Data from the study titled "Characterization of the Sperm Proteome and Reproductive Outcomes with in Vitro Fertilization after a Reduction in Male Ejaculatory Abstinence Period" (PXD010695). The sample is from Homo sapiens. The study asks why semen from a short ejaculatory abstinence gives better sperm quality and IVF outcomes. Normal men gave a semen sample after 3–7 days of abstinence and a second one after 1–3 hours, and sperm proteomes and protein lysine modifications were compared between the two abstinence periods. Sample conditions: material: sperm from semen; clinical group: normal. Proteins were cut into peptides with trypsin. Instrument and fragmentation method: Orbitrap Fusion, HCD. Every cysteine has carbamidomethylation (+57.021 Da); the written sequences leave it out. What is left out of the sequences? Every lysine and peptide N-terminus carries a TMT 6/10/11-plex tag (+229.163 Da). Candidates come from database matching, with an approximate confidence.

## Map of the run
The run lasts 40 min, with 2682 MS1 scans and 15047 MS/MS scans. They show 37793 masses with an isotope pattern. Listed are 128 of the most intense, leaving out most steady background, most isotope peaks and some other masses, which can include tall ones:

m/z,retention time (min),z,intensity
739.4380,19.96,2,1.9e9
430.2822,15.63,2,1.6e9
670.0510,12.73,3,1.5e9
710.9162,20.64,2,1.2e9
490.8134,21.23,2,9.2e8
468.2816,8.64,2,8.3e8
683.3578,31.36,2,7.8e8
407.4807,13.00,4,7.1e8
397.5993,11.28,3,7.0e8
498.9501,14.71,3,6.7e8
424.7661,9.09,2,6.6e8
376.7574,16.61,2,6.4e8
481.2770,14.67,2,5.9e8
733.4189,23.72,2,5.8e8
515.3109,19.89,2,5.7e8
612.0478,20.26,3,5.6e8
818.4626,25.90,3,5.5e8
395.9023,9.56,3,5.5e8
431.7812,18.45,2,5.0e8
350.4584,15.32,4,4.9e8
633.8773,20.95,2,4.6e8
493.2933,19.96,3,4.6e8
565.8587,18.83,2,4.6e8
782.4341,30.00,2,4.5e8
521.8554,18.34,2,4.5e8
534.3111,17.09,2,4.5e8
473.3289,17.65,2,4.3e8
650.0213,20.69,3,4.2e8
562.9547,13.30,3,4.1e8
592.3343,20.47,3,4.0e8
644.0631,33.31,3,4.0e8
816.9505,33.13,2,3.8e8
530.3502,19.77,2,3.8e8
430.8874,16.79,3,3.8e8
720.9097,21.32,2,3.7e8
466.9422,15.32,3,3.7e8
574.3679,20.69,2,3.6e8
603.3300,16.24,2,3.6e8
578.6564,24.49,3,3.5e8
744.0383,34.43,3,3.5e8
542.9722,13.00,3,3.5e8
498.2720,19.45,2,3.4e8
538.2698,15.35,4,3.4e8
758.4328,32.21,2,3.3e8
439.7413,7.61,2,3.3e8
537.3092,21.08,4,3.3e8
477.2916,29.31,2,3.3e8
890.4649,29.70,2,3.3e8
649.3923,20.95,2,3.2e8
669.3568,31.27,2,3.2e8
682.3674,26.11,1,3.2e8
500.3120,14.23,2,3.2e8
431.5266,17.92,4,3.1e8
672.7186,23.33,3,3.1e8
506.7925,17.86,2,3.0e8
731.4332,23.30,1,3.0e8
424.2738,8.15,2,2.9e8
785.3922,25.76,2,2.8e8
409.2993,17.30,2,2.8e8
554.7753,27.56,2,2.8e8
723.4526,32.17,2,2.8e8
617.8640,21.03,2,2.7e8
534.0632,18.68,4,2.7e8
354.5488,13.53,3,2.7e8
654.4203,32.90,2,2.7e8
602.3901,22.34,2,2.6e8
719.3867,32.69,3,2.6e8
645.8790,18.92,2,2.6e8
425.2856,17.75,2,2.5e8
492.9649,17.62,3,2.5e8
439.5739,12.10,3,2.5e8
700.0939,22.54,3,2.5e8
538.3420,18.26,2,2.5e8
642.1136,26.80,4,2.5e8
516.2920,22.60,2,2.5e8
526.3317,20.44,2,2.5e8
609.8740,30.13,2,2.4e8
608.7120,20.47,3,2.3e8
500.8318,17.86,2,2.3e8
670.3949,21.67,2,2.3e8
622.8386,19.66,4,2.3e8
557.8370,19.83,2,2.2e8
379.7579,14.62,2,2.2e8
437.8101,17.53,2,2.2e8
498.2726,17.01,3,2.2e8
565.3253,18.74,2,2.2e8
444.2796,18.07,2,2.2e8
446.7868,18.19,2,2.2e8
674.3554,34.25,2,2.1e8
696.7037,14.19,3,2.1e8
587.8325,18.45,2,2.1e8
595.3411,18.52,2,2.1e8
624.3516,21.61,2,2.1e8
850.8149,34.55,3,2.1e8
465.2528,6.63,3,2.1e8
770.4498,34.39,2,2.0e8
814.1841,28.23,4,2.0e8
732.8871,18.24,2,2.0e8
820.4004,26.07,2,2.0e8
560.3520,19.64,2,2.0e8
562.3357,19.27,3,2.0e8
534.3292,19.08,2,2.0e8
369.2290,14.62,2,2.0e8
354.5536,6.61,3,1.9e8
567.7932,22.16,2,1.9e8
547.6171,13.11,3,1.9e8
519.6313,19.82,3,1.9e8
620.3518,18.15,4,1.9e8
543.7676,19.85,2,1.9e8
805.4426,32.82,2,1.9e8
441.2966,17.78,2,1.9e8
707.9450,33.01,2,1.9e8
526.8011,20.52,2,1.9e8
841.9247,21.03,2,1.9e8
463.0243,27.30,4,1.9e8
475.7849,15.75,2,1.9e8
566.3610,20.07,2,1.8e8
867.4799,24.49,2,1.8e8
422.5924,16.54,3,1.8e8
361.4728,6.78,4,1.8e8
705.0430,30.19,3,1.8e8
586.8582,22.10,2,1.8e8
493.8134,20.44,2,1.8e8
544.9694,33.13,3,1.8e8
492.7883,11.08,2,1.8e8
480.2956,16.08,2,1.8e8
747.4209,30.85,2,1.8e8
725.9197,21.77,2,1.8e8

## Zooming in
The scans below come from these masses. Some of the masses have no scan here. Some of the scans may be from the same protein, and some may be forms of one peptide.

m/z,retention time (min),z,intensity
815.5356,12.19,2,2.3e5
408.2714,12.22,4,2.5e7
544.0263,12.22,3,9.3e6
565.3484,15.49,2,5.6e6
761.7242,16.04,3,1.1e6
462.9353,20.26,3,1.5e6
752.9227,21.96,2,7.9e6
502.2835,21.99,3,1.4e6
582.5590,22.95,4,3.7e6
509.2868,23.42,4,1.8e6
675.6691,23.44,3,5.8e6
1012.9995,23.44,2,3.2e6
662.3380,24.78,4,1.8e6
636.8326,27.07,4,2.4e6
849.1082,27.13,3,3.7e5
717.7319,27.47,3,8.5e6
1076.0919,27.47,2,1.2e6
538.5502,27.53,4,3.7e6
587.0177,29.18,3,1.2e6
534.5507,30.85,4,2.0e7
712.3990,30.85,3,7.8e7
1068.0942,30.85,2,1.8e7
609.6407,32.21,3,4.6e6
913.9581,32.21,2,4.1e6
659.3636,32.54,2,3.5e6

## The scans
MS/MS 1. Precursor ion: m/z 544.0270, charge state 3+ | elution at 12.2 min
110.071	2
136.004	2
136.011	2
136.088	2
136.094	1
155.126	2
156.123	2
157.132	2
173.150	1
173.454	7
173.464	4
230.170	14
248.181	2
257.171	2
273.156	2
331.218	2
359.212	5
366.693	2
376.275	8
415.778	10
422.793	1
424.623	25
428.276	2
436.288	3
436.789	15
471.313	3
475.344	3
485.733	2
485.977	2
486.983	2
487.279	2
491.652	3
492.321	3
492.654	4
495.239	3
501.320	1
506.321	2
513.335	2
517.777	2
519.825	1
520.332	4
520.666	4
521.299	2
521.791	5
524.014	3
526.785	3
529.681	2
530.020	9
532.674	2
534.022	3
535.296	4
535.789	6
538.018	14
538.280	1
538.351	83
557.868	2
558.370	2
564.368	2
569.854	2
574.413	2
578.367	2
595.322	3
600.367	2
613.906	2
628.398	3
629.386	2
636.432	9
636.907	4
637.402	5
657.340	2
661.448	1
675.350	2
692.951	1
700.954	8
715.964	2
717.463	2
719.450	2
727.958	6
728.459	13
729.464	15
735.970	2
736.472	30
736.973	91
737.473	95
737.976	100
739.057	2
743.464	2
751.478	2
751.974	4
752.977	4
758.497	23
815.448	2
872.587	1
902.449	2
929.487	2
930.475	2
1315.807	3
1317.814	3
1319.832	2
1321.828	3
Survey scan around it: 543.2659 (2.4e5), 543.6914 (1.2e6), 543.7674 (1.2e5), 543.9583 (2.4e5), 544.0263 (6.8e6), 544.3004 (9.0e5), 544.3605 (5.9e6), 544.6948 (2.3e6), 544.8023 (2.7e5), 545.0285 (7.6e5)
Possible identities:
1. EKRPSVVK | 0.99
Annotation: 230.170 is cleaved tag, 331.218 is a1, 359.212 is b1, 376.275 is y1, 424.623 is y7+++, 428.276 is b3-NH3++, 436.789 is b3++, 475.344 is y2, 519.825 is b5-H2O++, 538.018 is parent-H2O+++, 538.351 is parent-NH3+++, 569.854 is b6-NH3++, 574.413 is y3, 578.367 is b6++, 636.432 is y7++, 661.448 is y4, 758.497 is y5

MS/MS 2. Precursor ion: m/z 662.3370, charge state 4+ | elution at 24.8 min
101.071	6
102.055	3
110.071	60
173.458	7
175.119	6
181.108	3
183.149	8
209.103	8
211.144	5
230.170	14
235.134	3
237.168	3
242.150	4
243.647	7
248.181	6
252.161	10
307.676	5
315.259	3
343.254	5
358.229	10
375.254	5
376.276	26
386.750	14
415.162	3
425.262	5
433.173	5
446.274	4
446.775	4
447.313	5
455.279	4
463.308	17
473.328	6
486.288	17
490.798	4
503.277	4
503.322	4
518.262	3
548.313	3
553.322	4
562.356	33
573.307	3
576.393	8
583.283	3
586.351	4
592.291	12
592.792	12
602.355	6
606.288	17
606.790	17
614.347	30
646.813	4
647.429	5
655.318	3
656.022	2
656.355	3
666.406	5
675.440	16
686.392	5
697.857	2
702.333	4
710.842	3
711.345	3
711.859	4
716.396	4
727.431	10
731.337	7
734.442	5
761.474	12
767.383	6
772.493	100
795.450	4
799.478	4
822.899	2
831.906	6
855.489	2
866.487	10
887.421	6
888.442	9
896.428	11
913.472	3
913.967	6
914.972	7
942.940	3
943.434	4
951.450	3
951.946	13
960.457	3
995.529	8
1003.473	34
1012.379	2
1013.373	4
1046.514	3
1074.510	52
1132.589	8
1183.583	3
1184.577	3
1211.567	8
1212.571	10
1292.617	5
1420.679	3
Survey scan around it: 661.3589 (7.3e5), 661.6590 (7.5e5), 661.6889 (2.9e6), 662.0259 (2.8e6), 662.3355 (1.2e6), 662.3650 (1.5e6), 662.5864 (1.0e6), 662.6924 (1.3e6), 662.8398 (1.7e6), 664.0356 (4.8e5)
Possible identities:
1. QQQLQEELQCHEAELQHLR | 0.99
Annotation: 101.071 is imm. Q, 102.055 is imm. E, 110.071 is imm. H, 175.119 is y1, 230.170 is cleaved tag, 358.229 is b1, 425.262 is y3, 486.288 is b2, 553.322 is y4, 586.351 is a3, 614.347 is b3, 646.813 is y10++, 666.406 is y5, 702.333 is y11-NH3++, 710.842 is y11++, 711.345 is y11++ 13C, 727.431 is b4, 767.383 is y12++, 795.450 is y6, 822.899 is y13-H2O++, 831.906 is y13++, 855.489 is b5, 866.487 is y7, 887.421 is y14-H2O++, 896.428 is y14++, 951.450 is y15-H2O++, 951.946 is y15-NH3++, 960.457 is y15++, 995.529 is y8, 1132.589 is y9, 1292.617 is y10, 1420.679 is y11

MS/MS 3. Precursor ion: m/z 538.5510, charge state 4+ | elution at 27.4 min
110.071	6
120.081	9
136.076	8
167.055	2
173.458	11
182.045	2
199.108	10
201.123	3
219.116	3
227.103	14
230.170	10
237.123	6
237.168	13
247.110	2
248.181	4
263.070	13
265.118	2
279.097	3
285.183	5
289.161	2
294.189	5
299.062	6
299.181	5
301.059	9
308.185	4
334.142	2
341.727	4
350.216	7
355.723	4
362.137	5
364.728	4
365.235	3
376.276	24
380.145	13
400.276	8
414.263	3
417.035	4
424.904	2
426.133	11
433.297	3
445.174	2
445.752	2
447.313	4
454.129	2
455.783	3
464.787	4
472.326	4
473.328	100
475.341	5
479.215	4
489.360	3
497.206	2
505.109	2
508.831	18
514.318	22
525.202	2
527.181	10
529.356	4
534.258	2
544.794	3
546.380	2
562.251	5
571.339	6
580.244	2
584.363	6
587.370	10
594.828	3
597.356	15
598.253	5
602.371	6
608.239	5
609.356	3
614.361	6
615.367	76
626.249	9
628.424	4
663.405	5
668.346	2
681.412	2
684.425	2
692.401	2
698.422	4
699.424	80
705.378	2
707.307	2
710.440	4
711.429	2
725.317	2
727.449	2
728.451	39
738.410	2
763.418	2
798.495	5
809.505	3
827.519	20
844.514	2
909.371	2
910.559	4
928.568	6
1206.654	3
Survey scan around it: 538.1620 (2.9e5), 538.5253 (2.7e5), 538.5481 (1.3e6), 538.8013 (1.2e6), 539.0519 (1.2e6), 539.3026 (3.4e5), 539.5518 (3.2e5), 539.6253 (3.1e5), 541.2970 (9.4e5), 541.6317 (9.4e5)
Possible identities:
1. GINTLVTYDM[+15.9949]VPEPK | 0.99
Annotation: 136.076 is imm. Y, 199.108 is int(PE-CO), 201.123 is int(VT), 219.116 is int(M[+15.9949]V-CO), 227.103 is int(PE), 230.170 is cleaved tag, 237.123 is int(TY-CO), 237.168 is y2++, 247.110 is int(M[+15.9949]V), 263.070 is int(DM[+15.9949]), 265.118 is int(TY), 279.097 is int(YD), 350.216 is y4++, 362.137 is int(DM[+15.9949]V), 376.276 is y1, 380.145 is int(TYD), 400.276 is b2, 426.133 is int(YDM[+15.9949]), 473.328 is y2, 479.215 is int(VTYD), 514.318 is b3, 525.202 is int(YDM[+15.9949]V), 527.181 is int(TYDM[+15.9949]), 584.363 is y3-H2O, 587.370 is a4, 597.356 is b4-H2O, 602.371 is y3, 615.367 is b4, 681.412 is y4-H2O, 699.424 is y4, 710.440 is b5-H2O, 711.429 is b5-NH3, 728.451 is b5, 798.495 is y5, 809.505 is b6-H2O, 827.519 is b6, 910.559 is b7-H2O, 928.568 is b7, 1206.654 is b9

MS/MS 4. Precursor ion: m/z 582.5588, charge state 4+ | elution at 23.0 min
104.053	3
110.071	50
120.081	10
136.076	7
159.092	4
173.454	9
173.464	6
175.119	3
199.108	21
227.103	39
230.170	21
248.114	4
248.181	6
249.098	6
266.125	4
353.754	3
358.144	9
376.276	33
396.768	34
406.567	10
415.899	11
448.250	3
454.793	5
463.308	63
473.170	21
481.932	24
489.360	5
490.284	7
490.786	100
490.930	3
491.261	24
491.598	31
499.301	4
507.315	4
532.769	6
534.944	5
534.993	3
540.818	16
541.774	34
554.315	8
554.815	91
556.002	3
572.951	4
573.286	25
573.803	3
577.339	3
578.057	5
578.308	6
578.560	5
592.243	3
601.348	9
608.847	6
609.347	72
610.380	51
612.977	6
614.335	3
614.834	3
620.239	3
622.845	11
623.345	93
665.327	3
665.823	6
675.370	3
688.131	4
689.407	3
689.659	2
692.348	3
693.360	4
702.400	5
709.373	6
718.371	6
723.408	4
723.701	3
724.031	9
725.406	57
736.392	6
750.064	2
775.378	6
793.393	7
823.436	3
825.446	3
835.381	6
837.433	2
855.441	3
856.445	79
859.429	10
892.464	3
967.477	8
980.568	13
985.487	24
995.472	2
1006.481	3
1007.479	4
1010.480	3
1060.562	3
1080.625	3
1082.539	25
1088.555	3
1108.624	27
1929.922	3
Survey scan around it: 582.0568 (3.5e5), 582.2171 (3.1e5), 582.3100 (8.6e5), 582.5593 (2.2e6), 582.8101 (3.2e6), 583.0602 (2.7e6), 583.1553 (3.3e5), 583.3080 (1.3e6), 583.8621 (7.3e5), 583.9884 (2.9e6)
Possible identities:
1. KFMDQHPEMDFSK | 0.99
Annotation: 104.053 is imm. M, 110.071 is imm. H, 120.081 is imm. F, 199.108 is int(PE-CO), 227.103 is int(PE), 230.170 is cleaved tag, 266.125 is int(QH), 358.144 is int(PEM), 376.276 is y1, 415.899 is b6+++, 448.250 is b7+++, 463.308 is y2, 473.170 is int(PEMD), 490.786 is b4++, 491.261 is b8+++, 491.598 is b8+++ 13C, 532.769 is y7-H2O++, 534.944 is b9+++, 541.774 is y7++, 554.815 is b5++, 573.286 is b10+++, 578.057 is parent-H2O++++, 578.308 is parent-NH3++++, 578.560 is parent-NH3++++ 13C, 610.380 is y3, 614.335 is b6-H2O++, 614.834 is b6-NH3++, 620.239 is int(PEMDF), 623.345 is b6++, 665.327 is y9-H2O++, 665.823 is y9-NH3++, 725.406 is y4, 736.392 is b8++, 793.393 is b9-NH3++, 856.445 is y5, 859.429 is b10++, 967.477 is y6-H2O, 980.568 is b4, 985.487 is y6, 1080.625 is a5, 1082.539 is y7, 1108.624 is b5

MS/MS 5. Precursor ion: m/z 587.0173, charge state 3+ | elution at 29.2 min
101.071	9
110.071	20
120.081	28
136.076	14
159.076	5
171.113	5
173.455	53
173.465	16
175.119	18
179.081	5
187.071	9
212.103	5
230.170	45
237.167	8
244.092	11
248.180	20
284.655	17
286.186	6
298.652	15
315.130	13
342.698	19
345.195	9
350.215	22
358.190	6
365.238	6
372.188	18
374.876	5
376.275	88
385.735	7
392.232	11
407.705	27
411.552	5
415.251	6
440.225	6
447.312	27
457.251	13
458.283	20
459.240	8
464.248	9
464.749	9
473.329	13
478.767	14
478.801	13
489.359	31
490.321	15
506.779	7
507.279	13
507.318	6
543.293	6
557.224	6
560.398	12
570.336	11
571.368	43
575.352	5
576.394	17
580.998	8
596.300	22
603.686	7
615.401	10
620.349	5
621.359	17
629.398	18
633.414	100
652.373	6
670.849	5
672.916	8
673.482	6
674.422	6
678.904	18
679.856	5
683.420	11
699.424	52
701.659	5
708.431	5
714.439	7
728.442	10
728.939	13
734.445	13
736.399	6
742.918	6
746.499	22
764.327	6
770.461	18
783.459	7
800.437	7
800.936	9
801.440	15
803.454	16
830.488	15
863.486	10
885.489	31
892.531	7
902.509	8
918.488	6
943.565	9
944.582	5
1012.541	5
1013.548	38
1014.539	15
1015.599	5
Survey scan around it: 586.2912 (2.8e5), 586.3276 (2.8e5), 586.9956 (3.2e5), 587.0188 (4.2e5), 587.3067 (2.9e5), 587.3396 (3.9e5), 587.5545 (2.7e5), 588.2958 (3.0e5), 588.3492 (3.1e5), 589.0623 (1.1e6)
Possible identities:
1. DLLQADQLGSLK | 0.99
Annotation: 101.071 is imm. Q, 230.170 is cleaved tag, 315.130 is int(QAD), 345.195 is b1, 365.238 is y5-NH3++, 376.275 is y1, 458.283 is b2, 489.359 is y2, 571.368 is b3, 576.394 is y3, 615.401 is y4-H2O, 633.414 is y4, 699.424 is b4, 746.499 is y5, 770.461 is b5, 885.489 is b6, 1013.548 is b7
Probable co-eluting peptide: DNHFAIFIIPQGR, charge 3, m/z 586.33; its peaks: 175.119 is y1, 457.251 is y4, 459.240 is b2, 570.336 is y5, 596.300 is b3, 683.420 is y6, 830.488 is y7

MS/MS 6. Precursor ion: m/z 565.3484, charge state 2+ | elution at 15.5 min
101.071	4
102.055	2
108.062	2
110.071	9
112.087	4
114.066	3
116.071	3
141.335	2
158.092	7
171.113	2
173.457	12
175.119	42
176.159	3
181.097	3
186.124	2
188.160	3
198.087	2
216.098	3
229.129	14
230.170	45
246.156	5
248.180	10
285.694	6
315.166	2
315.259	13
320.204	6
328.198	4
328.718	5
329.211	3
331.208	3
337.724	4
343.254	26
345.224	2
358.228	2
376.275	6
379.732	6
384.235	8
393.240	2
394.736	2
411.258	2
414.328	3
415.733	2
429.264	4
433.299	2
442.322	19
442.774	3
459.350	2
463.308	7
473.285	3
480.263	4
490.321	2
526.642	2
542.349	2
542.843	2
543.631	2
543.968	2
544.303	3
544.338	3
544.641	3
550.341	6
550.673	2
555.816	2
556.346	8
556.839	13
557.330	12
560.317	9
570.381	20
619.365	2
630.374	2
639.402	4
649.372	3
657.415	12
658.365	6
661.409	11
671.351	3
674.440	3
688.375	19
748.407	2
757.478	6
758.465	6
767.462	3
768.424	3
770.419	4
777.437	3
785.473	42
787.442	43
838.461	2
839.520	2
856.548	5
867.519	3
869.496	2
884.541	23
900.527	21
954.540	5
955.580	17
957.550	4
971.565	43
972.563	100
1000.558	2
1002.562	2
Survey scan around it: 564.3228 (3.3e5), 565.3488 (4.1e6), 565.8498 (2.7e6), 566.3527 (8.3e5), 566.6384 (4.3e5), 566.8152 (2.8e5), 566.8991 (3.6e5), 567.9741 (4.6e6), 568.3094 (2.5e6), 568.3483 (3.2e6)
Possible identities:
1. LVQSQVAR | 0.99
Annotation: 101.071 is imm. Q, 112.087 is imm. R-NH3, 158.092 is y1-NH3, 171.113 is int(VA), 175.119 is y1, 198.087 is int(QS-H2O), 216.098 is int(QS), 229.129 is y2-NH3, 230.170 is cleaved tag, 246.156 is y2, 315.166 is int(VQS), 315.259 is a1, 328.198 is y3-NH3, 343.254 is b1, 345.224 is y3, 414.328 is a2, 442.322 is b2, 473.285 is y4, 556.346 is parent-H2O++, 556.839 is parent-NH3++, 560.317 is y5, 570.381 is b3, 639.402 is b4-H2O, 657.415 is b4, 671.351 is y6-NH3, 688.375 is y6, 757.478 is a5, 767.462 is b5-H2O, 770.419 is y7-NH3, 785.473 is b5, 787.442 is y7, 856.548 is a6, 867.519 is b6-NH3, 884.541 is b6, 955.580 is b7

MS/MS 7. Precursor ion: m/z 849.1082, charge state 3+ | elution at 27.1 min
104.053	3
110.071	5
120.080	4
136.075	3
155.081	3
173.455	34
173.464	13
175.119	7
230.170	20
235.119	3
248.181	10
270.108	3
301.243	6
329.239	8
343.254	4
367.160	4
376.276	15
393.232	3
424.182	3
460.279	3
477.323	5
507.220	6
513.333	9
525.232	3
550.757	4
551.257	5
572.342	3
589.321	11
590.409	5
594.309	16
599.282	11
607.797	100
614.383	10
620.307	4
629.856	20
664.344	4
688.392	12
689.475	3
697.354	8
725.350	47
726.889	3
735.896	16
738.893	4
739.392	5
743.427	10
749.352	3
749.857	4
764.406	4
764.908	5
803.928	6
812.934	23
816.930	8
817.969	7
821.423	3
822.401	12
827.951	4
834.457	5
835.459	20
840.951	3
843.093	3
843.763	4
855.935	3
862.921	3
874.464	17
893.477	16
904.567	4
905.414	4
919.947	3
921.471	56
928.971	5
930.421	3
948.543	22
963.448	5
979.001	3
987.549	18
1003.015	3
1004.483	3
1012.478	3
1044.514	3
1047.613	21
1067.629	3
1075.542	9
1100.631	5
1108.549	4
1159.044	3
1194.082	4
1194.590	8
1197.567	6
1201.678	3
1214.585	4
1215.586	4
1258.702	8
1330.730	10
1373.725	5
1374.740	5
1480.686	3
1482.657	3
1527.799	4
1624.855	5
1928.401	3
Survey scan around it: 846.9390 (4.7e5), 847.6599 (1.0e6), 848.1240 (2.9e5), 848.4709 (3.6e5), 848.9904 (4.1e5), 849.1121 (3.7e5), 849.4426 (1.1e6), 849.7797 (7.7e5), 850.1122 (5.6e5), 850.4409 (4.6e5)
Possible identities:
1. VMEVFLVPADPHCRPTQYR as its M+1 isotope | 0.99
Annotation: 104.053 is imm. M, 110.071 is imm. H, 120.080 is imm. F, 136.075 is imm. Y, 175.119 is y1, 230.170 is cleaved tag, 301.243 is a1, 329.239 is b1, 460.279 is b2, 550.757 is y8-NH3++, 551.257 is y8-NH3++ 13C, 589.321 is b3, 599.282 is y9-NH3++, 607.797 is y9++, 664.344 is y5, 688.392 is b4, 749.352 is y12++, 749.857 is y12++ 13C, 835.459 is b5, 843.093 is parent-NH3+++, 928.971 is y15++, 948.543 is b6, 963.448 is y7-NH3, 1047.613 is b7, 1108.549 is y18++, 1197.567 is y9-NH3, 1214.585 is y9, 1215.586 is y9 13C, 1330.730 is b10, 1480.686 is y12-NH3

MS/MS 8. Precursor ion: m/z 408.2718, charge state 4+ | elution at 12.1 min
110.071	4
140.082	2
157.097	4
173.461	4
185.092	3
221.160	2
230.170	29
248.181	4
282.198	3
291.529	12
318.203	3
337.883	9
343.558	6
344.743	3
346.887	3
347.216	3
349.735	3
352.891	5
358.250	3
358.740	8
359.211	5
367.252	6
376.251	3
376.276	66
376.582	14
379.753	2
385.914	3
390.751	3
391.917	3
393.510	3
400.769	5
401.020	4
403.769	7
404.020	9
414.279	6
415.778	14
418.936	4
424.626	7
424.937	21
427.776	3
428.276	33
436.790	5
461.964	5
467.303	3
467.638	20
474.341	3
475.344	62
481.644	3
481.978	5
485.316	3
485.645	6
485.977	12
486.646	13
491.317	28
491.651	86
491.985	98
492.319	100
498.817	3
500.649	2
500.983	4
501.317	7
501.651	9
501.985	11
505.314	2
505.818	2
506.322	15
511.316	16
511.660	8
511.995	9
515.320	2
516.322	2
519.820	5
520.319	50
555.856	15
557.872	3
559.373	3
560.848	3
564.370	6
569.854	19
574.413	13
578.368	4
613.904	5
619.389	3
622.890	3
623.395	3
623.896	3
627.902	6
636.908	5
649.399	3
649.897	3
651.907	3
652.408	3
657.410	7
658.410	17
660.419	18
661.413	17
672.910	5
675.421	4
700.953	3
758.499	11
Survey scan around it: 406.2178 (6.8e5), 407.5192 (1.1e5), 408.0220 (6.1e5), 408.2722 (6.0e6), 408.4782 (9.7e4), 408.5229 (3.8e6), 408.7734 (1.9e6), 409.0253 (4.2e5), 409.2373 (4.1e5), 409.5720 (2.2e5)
The same neutral mass as scan 1, at another charge and at about the same time. Recurring here: that scan's b1, b3++, b6++, y1, y2, y3, y5 and y7+++.
Possible identities:
1. EKRPSVVK | 0.99
Annotation: 230.170 is cleaved tag, 291.529 is b3+++, 349.735 is b2-H2O++, 352.891 is b5+++, 358.740 is b2++, 359.211 is b1, 376.276 is y1, 379.753 is y5++, 385.914 is b6+++, 403.769 is parent-H2O++++, 404.020 is parent-H2O++++ 13C, 418.936 is b7+++, 424.626 is y7+++, 428.276 is b3-NH3++, 436.790 is b3++, 475.344 is y2, 485.316 is b4++, 520.319 is b5-NH3++, 569.854 is b6-NH3++, 574.413 is y3, 578.368 is b6++, 619.389 is b7-NH3++, 627.902 is b7++, 758.499 is y5

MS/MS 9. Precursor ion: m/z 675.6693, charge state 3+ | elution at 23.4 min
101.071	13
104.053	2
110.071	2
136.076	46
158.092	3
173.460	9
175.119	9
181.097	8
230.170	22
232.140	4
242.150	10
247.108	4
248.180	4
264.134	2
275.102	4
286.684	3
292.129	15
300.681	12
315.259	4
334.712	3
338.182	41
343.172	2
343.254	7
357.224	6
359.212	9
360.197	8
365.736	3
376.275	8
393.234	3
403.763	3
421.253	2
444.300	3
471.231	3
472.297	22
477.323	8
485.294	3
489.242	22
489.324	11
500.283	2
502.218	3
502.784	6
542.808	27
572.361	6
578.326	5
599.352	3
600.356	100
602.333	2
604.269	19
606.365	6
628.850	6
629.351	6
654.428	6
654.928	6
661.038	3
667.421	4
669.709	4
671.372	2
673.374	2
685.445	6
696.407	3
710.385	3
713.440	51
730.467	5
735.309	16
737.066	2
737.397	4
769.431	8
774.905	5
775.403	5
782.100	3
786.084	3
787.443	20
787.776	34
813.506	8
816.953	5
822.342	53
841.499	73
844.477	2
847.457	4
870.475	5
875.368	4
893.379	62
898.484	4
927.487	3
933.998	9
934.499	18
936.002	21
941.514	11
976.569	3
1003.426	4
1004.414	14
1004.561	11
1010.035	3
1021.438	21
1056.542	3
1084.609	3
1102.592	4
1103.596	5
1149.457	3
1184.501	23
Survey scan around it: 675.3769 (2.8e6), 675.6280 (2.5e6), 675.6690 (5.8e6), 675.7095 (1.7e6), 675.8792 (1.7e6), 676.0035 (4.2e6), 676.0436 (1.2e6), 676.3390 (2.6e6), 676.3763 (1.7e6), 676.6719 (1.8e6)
Possible identities:
1. ELQLQYQASMDEQGR | 0.99
Annotation: 101.071 is imm. Q, 104.053 is imm. M, 136.076 is imm. Y, 158.092 is y1-NH3, 175.119 is y1, 230.170 is cleaved tag, 232.140 is y2, 242.150 is int(LQ), 264.134 is int(QY-CO), 292.129 is int(QY), 343.172 is y3-NH3, 359.212 is b1, 360.197 is y3, 444.300 is a2, 471.231 is y4-H2O, 472.297 is b2, 489.242 is y4, 502.218 is y9-H2O++, 572.361 is a3, 600.356 is b3, 604.269 is y5, 685.445 is a4, 696.407 is b4-NH3, 713.440 is b4, 735.309 is y6, 813.506 is a5, 822.342 is y7, 841.499 is b5, 875.368 is y8-H2O, 893.379 is y8, 976.569 is a6, 1003.426 is y9-H2O, 1004.414 is y9-NH3, 1004.561 is b6, 1021.438 is y9, 1184.501 is y10

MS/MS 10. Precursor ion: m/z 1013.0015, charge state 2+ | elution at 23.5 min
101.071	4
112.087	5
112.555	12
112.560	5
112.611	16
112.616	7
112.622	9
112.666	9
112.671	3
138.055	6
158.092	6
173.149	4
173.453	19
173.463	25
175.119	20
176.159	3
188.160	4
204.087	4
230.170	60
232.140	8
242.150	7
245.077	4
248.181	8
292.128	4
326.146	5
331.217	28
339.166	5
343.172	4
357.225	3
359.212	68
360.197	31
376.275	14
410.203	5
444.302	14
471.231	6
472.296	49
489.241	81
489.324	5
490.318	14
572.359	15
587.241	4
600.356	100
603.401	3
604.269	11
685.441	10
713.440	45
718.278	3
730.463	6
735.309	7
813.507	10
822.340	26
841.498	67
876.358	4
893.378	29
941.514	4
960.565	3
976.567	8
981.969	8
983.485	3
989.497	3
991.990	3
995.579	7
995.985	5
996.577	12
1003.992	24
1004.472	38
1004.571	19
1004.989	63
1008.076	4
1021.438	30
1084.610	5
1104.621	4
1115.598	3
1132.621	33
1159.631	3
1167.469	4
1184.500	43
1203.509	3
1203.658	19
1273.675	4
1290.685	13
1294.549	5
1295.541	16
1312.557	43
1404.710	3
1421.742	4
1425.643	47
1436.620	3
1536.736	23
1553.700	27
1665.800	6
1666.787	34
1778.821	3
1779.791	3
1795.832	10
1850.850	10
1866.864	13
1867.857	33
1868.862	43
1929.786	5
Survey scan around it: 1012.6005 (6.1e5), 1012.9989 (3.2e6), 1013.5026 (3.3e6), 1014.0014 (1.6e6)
The same neutral mass as scan 9, in a different charge state and at about the same time. Recurring here: scan 9's y3, y4, y5, y6, y7, y8, y9 and y10.
Possible identities:
1. ELQLQYQASMDEQGR | 0.99
Annotation: 101.071 is imm. Q, 112.087 is imm. R-NH3, 158.092 is y1-NH3, 175.119 is y1, 230.170 is cleaved tag, 232.140 is y2, 242.150 is int(LQ), 245.077 is int(DE), 292.128 is int(QY), 331.217 is a1, 343.172 is y3-NH3, 359.212 is b1, 360.197 is y3, 444.302 is a2, 471.231 is y4-H2O, 472.296 is b2, 489.241 is y4, 572.359 is a3, 587.241 is y5-NH3, 600.356 is b3, 604.269 is y5, 685.441 is a4, 713.440 is b4, 718.278 is y6-NH3, 735.309 is y6, 813.507 is a5, 822.340 is y7, 841.498 is b5, 876.358 is y8-NH3, 893.378 is y8, 1003.992 is parent-H2O++, 1021.438 is y9, 1104.621 is a7, 1115.598 is b7-NH3, 1132.621 is b7, 1167.469 is y10-NH3, 1184.500 is y10, 1203.658 is b8, 1290.685 is b9, 1294.549 is y11-H2O, 1295.541 is y11-NH3, 1312.557 is y11, 1404.710 is b10-NH3, 1425.643 is y12, 1553.700 is y13, 1665.800 is b12, 1666.787 is y14

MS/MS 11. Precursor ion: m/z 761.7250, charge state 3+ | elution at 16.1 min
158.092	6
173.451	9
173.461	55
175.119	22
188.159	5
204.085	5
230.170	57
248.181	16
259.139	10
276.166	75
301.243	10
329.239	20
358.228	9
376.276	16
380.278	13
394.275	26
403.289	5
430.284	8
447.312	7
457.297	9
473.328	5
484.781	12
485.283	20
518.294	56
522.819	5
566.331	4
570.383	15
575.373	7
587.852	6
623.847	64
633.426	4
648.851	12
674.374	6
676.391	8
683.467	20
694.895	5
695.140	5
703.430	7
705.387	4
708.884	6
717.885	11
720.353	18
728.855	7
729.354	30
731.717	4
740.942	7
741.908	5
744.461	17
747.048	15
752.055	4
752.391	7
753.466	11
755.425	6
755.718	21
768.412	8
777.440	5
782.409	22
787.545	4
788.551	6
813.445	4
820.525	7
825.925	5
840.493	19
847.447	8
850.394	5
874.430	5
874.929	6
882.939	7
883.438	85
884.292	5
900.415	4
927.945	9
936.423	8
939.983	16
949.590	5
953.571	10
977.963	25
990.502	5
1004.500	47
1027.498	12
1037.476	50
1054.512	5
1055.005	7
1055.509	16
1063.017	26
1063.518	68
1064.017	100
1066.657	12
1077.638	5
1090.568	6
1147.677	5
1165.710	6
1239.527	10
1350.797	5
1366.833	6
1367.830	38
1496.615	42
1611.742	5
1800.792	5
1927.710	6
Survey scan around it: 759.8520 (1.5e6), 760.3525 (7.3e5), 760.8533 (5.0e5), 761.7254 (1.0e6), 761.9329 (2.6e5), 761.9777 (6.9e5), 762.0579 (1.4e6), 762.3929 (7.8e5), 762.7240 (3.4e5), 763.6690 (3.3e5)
Possible identities:
1. VTKPCSDTSESDLETR | 0.99
Annotation: 158.092 is y1-NH3, 175.119 is y1, 230.170 is cleaved tag, 259.139 is y2-NH3, 276.166 is y2, 301.243 is a1, 329.239 is b1, 394.275 is b3++, 430.284 is b2, 518.294 is y4, 522.819 is b5++, 566.331 is b6++, 623.847 is b7++, 674.374 is b8++, 708.884 is b9-H2O++, 717.885 is b9++, 720.353 is y6, 755.718 is parent-H2O+++, 782.409 is b10++, 787.545 is b3, 825.925 is b11++, 874.430 is b12-H2O++, 874.929 is b12-NH3++, 883.438 is b12++, 936.423 is y8, 939.983 is b13++, 977.963 is y15++, 1004.500 is b14++, 1037.476 is y9, 1239.527 is y11, 1496.615 is y13

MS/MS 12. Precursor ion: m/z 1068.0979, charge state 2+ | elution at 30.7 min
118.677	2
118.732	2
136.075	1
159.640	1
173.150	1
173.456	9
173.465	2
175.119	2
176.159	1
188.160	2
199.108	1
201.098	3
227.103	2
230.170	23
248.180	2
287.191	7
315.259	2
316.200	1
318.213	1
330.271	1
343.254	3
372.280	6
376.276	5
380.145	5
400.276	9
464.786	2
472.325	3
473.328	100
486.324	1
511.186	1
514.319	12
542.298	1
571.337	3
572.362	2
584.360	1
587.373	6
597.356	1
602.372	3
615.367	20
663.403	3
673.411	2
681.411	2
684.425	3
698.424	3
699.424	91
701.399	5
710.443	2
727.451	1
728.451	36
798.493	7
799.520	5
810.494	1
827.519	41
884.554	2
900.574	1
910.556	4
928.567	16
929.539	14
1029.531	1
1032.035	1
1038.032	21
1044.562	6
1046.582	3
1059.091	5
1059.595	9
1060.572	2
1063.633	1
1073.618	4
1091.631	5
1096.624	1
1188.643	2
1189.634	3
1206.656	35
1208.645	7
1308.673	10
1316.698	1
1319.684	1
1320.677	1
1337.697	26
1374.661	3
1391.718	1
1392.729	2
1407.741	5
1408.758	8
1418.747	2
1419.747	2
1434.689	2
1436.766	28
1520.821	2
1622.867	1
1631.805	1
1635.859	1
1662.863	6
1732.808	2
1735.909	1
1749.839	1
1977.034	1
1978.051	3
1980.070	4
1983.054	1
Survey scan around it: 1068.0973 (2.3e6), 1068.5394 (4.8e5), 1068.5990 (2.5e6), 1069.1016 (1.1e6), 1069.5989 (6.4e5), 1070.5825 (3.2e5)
Compared with scan 3, the neutral mass is about 15.99 Da lighter. Shared peaks include that scan's b6, b7, b9, y1, y2, y3, y4 and y5.
Possible identities:
1. GINTLVTYDMVPEPK | 0.99
Annotation: 136.075 is imm. Y, 199.108 is int(PE-CO), 227.103 is int(PE), 230.170 is cleaved tag, 287.191 is b1, 372.280 is a2, 376.276 is y1, 380.145 is int(TYD), 400.276 is b2, 473.328 is y2, 486.324 is a3, 511.186 is int(TYDM), 514.319 is b3, 584.360 is y3-H2O, 587.373 is a4, 597.356 is b4-H2O, 602.372 is y3, 615.367 is b4, 681.411 is y4-H2O, 699.424 is y4, 710.443 is b5-H2O, 728.451 is b5, 798.493 is y5, 799.520 is a6, 810.494 is b6-NH3, 827.519 is b6, 900.574 is a7, 910.556 is b7-H2O, 928.567 is b7, 929.539 is y6, 1044.562 is y7, 1059.091 is parent-H2O++, 1059.595 is parent-H2O++ 13C, 1063.633 is a8, 1073.618 is b8-H2O, 1091.631 is b8, 1188.643 is b9-H2O, 1189.634 is b9-NH3, 1206.656 is b9, 1308.673 is y9, 1319.684 is b10-H2O, 1320.677 is b10-NH3, 1337.697 is b10, 1407.741 is y10, 1418.747 is b11-H2O, 1419.747 is b11-NH3, 1436.766 is b11, 1520.821 is y11, 1662.863 is b13, 1735.909 is y13

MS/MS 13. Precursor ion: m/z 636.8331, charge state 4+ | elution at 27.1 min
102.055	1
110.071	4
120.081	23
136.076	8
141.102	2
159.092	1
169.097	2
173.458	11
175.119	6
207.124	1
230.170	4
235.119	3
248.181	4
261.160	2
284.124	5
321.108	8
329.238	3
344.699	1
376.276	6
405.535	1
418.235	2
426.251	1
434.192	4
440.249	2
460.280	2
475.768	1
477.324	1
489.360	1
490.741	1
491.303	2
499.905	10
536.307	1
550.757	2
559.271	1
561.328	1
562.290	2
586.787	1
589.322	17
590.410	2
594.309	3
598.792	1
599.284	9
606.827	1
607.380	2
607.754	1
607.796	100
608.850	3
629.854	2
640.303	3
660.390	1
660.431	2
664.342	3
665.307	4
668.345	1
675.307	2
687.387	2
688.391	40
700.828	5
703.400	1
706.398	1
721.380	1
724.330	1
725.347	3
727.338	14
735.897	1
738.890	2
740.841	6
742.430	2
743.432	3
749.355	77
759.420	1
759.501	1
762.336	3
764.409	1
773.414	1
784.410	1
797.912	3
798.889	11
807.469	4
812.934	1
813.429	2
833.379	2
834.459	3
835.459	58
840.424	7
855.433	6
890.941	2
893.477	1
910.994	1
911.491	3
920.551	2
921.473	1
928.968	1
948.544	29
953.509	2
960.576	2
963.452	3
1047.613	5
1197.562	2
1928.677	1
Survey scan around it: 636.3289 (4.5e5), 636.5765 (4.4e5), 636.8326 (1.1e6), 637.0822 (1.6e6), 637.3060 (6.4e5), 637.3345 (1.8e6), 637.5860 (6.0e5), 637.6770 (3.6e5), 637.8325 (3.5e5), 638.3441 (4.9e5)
Possible identities:
1. VMEVFLVPADPHCRPTQYR | 0.99
Annotation: 102.055 is imm. E, 110.071 is imm. H, 120.081 is imm. F, 136.076 is imm. Y, 141.102 is int(PA-CO), 169.097 is int(PA), 175.119 is y1, 207.124 is int(PH-CO), 230.170 is cleaved tag, 235.119 is int(PH), 261.160 is int(FL), 284.124 is int(PAD), 329.238 is b1, 405.535 is y9+++, 460.280 is b2, 490.741 is y7++, 499.905 is y12+++, 550.757 is y8-NH3++, 559.271 is y8++, 561.328 is a3, 589.322 is b3, 598.792 is y9-H2O++, 599.284 is y9-NH3++, 607.796 is y9++, 664.342 is y5, 665.307 is y10++, 688.391 is b4, 700.828 is y11++, 740.841 is y12-NH3++, 749.355 is y12++, 798.889 is y13++, 807.469 is a5, 835.459 is b5, 855.433 is y14++, 920.551 is a6, 928.968 is y15++, 948.544 is b6, 963.452 is y7-NH3, 1047.613 is b7, 1197.562 is y9-NH3

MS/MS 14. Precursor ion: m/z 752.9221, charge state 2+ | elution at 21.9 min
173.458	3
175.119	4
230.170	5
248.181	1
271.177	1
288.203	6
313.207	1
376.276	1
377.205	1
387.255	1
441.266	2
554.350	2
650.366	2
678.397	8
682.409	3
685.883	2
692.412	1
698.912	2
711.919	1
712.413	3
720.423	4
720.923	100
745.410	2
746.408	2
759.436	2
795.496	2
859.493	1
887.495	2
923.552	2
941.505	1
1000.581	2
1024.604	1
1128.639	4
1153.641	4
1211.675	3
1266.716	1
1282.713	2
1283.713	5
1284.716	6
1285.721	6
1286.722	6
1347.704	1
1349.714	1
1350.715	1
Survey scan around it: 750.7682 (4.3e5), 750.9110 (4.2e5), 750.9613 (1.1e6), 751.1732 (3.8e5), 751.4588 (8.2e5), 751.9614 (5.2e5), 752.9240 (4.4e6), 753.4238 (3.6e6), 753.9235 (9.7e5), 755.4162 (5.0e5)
Possible identities:
1. M[+15.9949]QLQLQTELR | 0.90
Annotation: 175.119 is y1, 230.170 is cleaved tag, 271.177 is y2-NH3, 288.203 is y2, 377.205 is b1, 441.266 is b2-CH4SO, 554.350 is b3-CH4SO, 682.409 is b4-CH4SO, 720.923 is parent-CH4SO++, 746.408 is b4, 759.436 is y6, 795.496 is b5-CH4SO, 859.493 is b5, 887.495 is y7, 923.552 is b6-CH4SO, 1000.581 is y8, 1024.604 is b7-CH4SO, 1128.639 is y9, 1153.641 is b8-CH4SO

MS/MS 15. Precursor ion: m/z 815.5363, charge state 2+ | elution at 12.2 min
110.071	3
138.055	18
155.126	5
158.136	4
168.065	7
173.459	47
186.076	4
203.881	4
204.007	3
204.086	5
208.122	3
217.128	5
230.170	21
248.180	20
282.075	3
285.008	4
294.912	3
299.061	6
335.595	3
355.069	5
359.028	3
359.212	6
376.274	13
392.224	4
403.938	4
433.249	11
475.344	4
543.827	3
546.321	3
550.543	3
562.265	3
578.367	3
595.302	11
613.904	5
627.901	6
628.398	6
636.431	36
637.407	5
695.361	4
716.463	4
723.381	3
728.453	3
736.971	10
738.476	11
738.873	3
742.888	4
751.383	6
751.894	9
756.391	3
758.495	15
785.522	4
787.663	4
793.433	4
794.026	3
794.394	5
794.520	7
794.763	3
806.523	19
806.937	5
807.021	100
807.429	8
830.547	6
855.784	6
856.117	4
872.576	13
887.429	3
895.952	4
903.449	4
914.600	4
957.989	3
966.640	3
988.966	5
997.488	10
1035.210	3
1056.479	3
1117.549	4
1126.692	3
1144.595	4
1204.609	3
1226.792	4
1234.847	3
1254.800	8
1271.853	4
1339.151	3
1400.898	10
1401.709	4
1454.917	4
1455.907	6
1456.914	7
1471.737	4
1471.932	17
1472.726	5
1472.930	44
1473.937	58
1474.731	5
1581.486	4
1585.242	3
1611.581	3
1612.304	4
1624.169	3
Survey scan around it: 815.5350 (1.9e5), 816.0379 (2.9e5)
The same neutral mass as scan 8, in a different charge state and at about the same time. Shared peaks include scan 8's b1, b6++, b7++, y1, y2 and y5.
Possible identities:
1. EKRPSVVK | 0.85
2. something unlisted | 0.15
Annotation: 230.170 is cleaved tag, 359.212 is b1, 376.274 is y1, 475.344 is y2, 578.367 is b6++, 627.901 is b7++, 628.398 is b7++ 13C, 636.431 is y7++, 716.463 is b2, 758.495 is y5, 806.523 is parent-H2O++, 807.021 is parent-NH3++, 872.576 is b3, 914.600 is y6, 1226.792 is a7, 1254.800 is b7, 1271.853 is y7

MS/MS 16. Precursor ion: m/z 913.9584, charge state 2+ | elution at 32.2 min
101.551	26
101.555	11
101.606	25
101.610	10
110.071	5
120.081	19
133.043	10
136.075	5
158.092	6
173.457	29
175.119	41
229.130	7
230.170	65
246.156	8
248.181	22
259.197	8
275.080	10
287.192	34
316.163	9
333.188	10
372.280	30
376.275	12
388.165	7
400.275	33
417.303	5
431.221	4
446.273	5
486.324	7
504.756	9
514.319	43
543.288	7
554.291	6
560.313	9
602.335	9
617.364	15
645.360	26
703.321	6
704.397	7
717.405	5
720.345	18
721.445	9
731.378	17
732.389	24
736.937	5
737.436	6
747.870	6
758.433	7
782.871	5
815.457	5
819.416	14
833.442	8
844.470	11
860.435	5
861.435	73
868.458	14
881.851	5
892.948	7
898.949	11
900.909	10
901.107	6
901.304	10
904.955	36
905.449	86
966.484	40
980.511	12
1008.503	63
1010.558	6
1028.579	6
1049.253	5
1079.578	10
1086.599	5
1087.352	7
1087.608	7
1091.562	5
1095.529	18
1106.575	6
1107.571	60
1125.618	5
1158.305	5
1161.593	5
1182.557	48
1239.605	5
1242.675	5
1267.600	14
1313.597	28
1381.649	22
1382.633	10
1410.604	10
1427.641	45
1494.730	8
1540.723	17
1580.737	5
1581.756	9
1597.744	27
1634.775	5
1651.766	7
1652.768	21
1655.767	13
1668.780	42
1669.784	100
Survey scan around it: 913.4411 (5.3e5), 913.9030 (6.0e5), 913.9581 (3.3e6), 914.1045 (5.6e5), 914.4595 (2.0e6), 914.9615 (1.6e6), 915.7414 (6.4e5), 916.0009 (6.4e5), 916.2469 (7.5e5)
Possible identities:
1. GLNMSEFVCNLSAR | 0.99
Annotation: 120.081 is imm. F, 133.043 is imm. C(cam), 158.092 is y1-NH3, 175.119 is y1, 229.130 is y2-NH3, 230.170 is cleaved tag, 246.156 is y2, 259.197 is a1, 275.080 is int(CN), 287.192 is b1, 316.163 is y3-NH3, 333.188 is y3, 372.280 is a2, 388.165 is int(CNL), 400.275 is b2, 446.273 is y4, 486.324 is a3, 514.319 is b3, 543.288 is y5-NH3, 560.313 is y5, 617.364 is a4, 645.360 is b4, 703.321 is y6-NH3, 704.397 is a5, 720.345 is y6, 732.389 is b5, 819.416 is y7, 833.442 is a6, 861.435 is b6, 904.955 is parent-H2O++, 905.449 is parent-NH3++, 966.484 is y8, 980.511 is a7, 1008.503 is b7, 1079.578 is a8, 1095.529 is y9, 1107.571 is b8, 1182.557 is y10, 1239.605 is a9, 1267.600 is b9, 1313.597 is y11, 1381.649 is b10, 1410.604 is y12-NH3, 1427.641 is y12, 1494.730 is b11, 1540.723 is y13, 1581.756 is b12, 1634.775 is b13-H2O

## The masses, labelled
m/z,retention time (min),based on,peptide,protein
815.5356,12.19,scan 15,EKRPSVVK,CCDC136
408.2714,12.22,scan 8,EKRPSVVK,CCDC136
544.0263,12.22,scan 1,EKRPSVVK,CCDC136
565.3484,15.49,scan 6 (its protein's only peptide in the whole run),LVQSQVAR,LMF2 (rests on one peptide)
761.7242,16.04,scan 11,VTKPCSDTSESDLETR,CCDC136
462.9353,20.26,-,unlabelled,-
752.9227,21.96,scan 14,M[+15.9949]QLQLQTELR,CCDC136
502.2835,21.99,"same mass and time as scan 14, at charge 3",M[+15.9949]QLQLQTELR,CCDC136
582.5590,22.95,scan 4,KFMDQHPEMDFSK,NUDC
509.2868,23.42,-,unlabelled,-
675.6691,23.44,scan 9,ELQLQYQASMDEQGR,CCDC136
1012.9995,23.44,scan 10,ELQLQYQASMDEQGR,CCDC136
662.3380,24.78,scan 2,QQQLQEELQCHEAELQHLR,CCDC136
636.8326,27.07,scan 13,VMEVFLVPADPHCRPTQYR,USP4
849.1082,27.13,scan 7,VMEVFLVPADPHCRPTQYR as its M+1 isotope,USP4
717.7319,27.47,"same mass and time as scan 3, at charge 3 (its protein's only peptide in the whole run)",GINTLVTYDM[+15.9949]VPEPK,COX5A (rests on one peptide)
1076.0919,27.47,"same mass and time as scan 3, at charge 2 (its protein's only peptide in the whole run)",GINTLVTYDM[+15.9949]VPEPK,COX5A (rests on one peptide)
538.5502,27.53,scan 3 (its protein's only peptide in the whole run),GINTLVTYDM[+15.9949]VPEPK,COX5A (rests on one peptide)
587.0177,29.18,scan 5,DLLQADQLGSLK,NUP133
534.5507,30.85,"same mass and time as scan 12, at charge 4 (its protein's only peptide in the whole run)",GINTLVTYDMVPEPK,COX5A (rests on one peptide)
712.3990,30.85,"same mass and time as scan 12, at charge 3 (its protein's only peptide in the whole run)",GINTLVTYDMVPEPK,COX5A (rests on one peptide)
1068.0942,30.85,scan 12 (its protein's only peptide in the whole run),GINTLVTYDMVPEPK,COX5A (rests on one peptide)
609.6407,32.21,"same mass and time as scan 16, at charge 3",GLNMSEFVCNLSAR,USP4
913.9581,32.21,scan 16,GLNMSEFVCNLSAR,USP4
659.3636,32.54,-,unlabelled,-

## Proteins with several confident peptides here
- Scans 1, 2, 8, 9, 10, 11, 14 and 15: 5 peptides of Coiled-coil domain-containing protein 136 (CCDC136, Q96JN2). These scans cover residues 391-400, 443-461, 931-945, 969-976 and 999-1014 of its 1154 residues.
- Scans 7, 13 and 16: 2 peptides of Ubiquitin carboxyl-terminal hydrolase 4 (USP4, Q13107). These scans cover residues 488-506 and 848-861 of its 963 residues.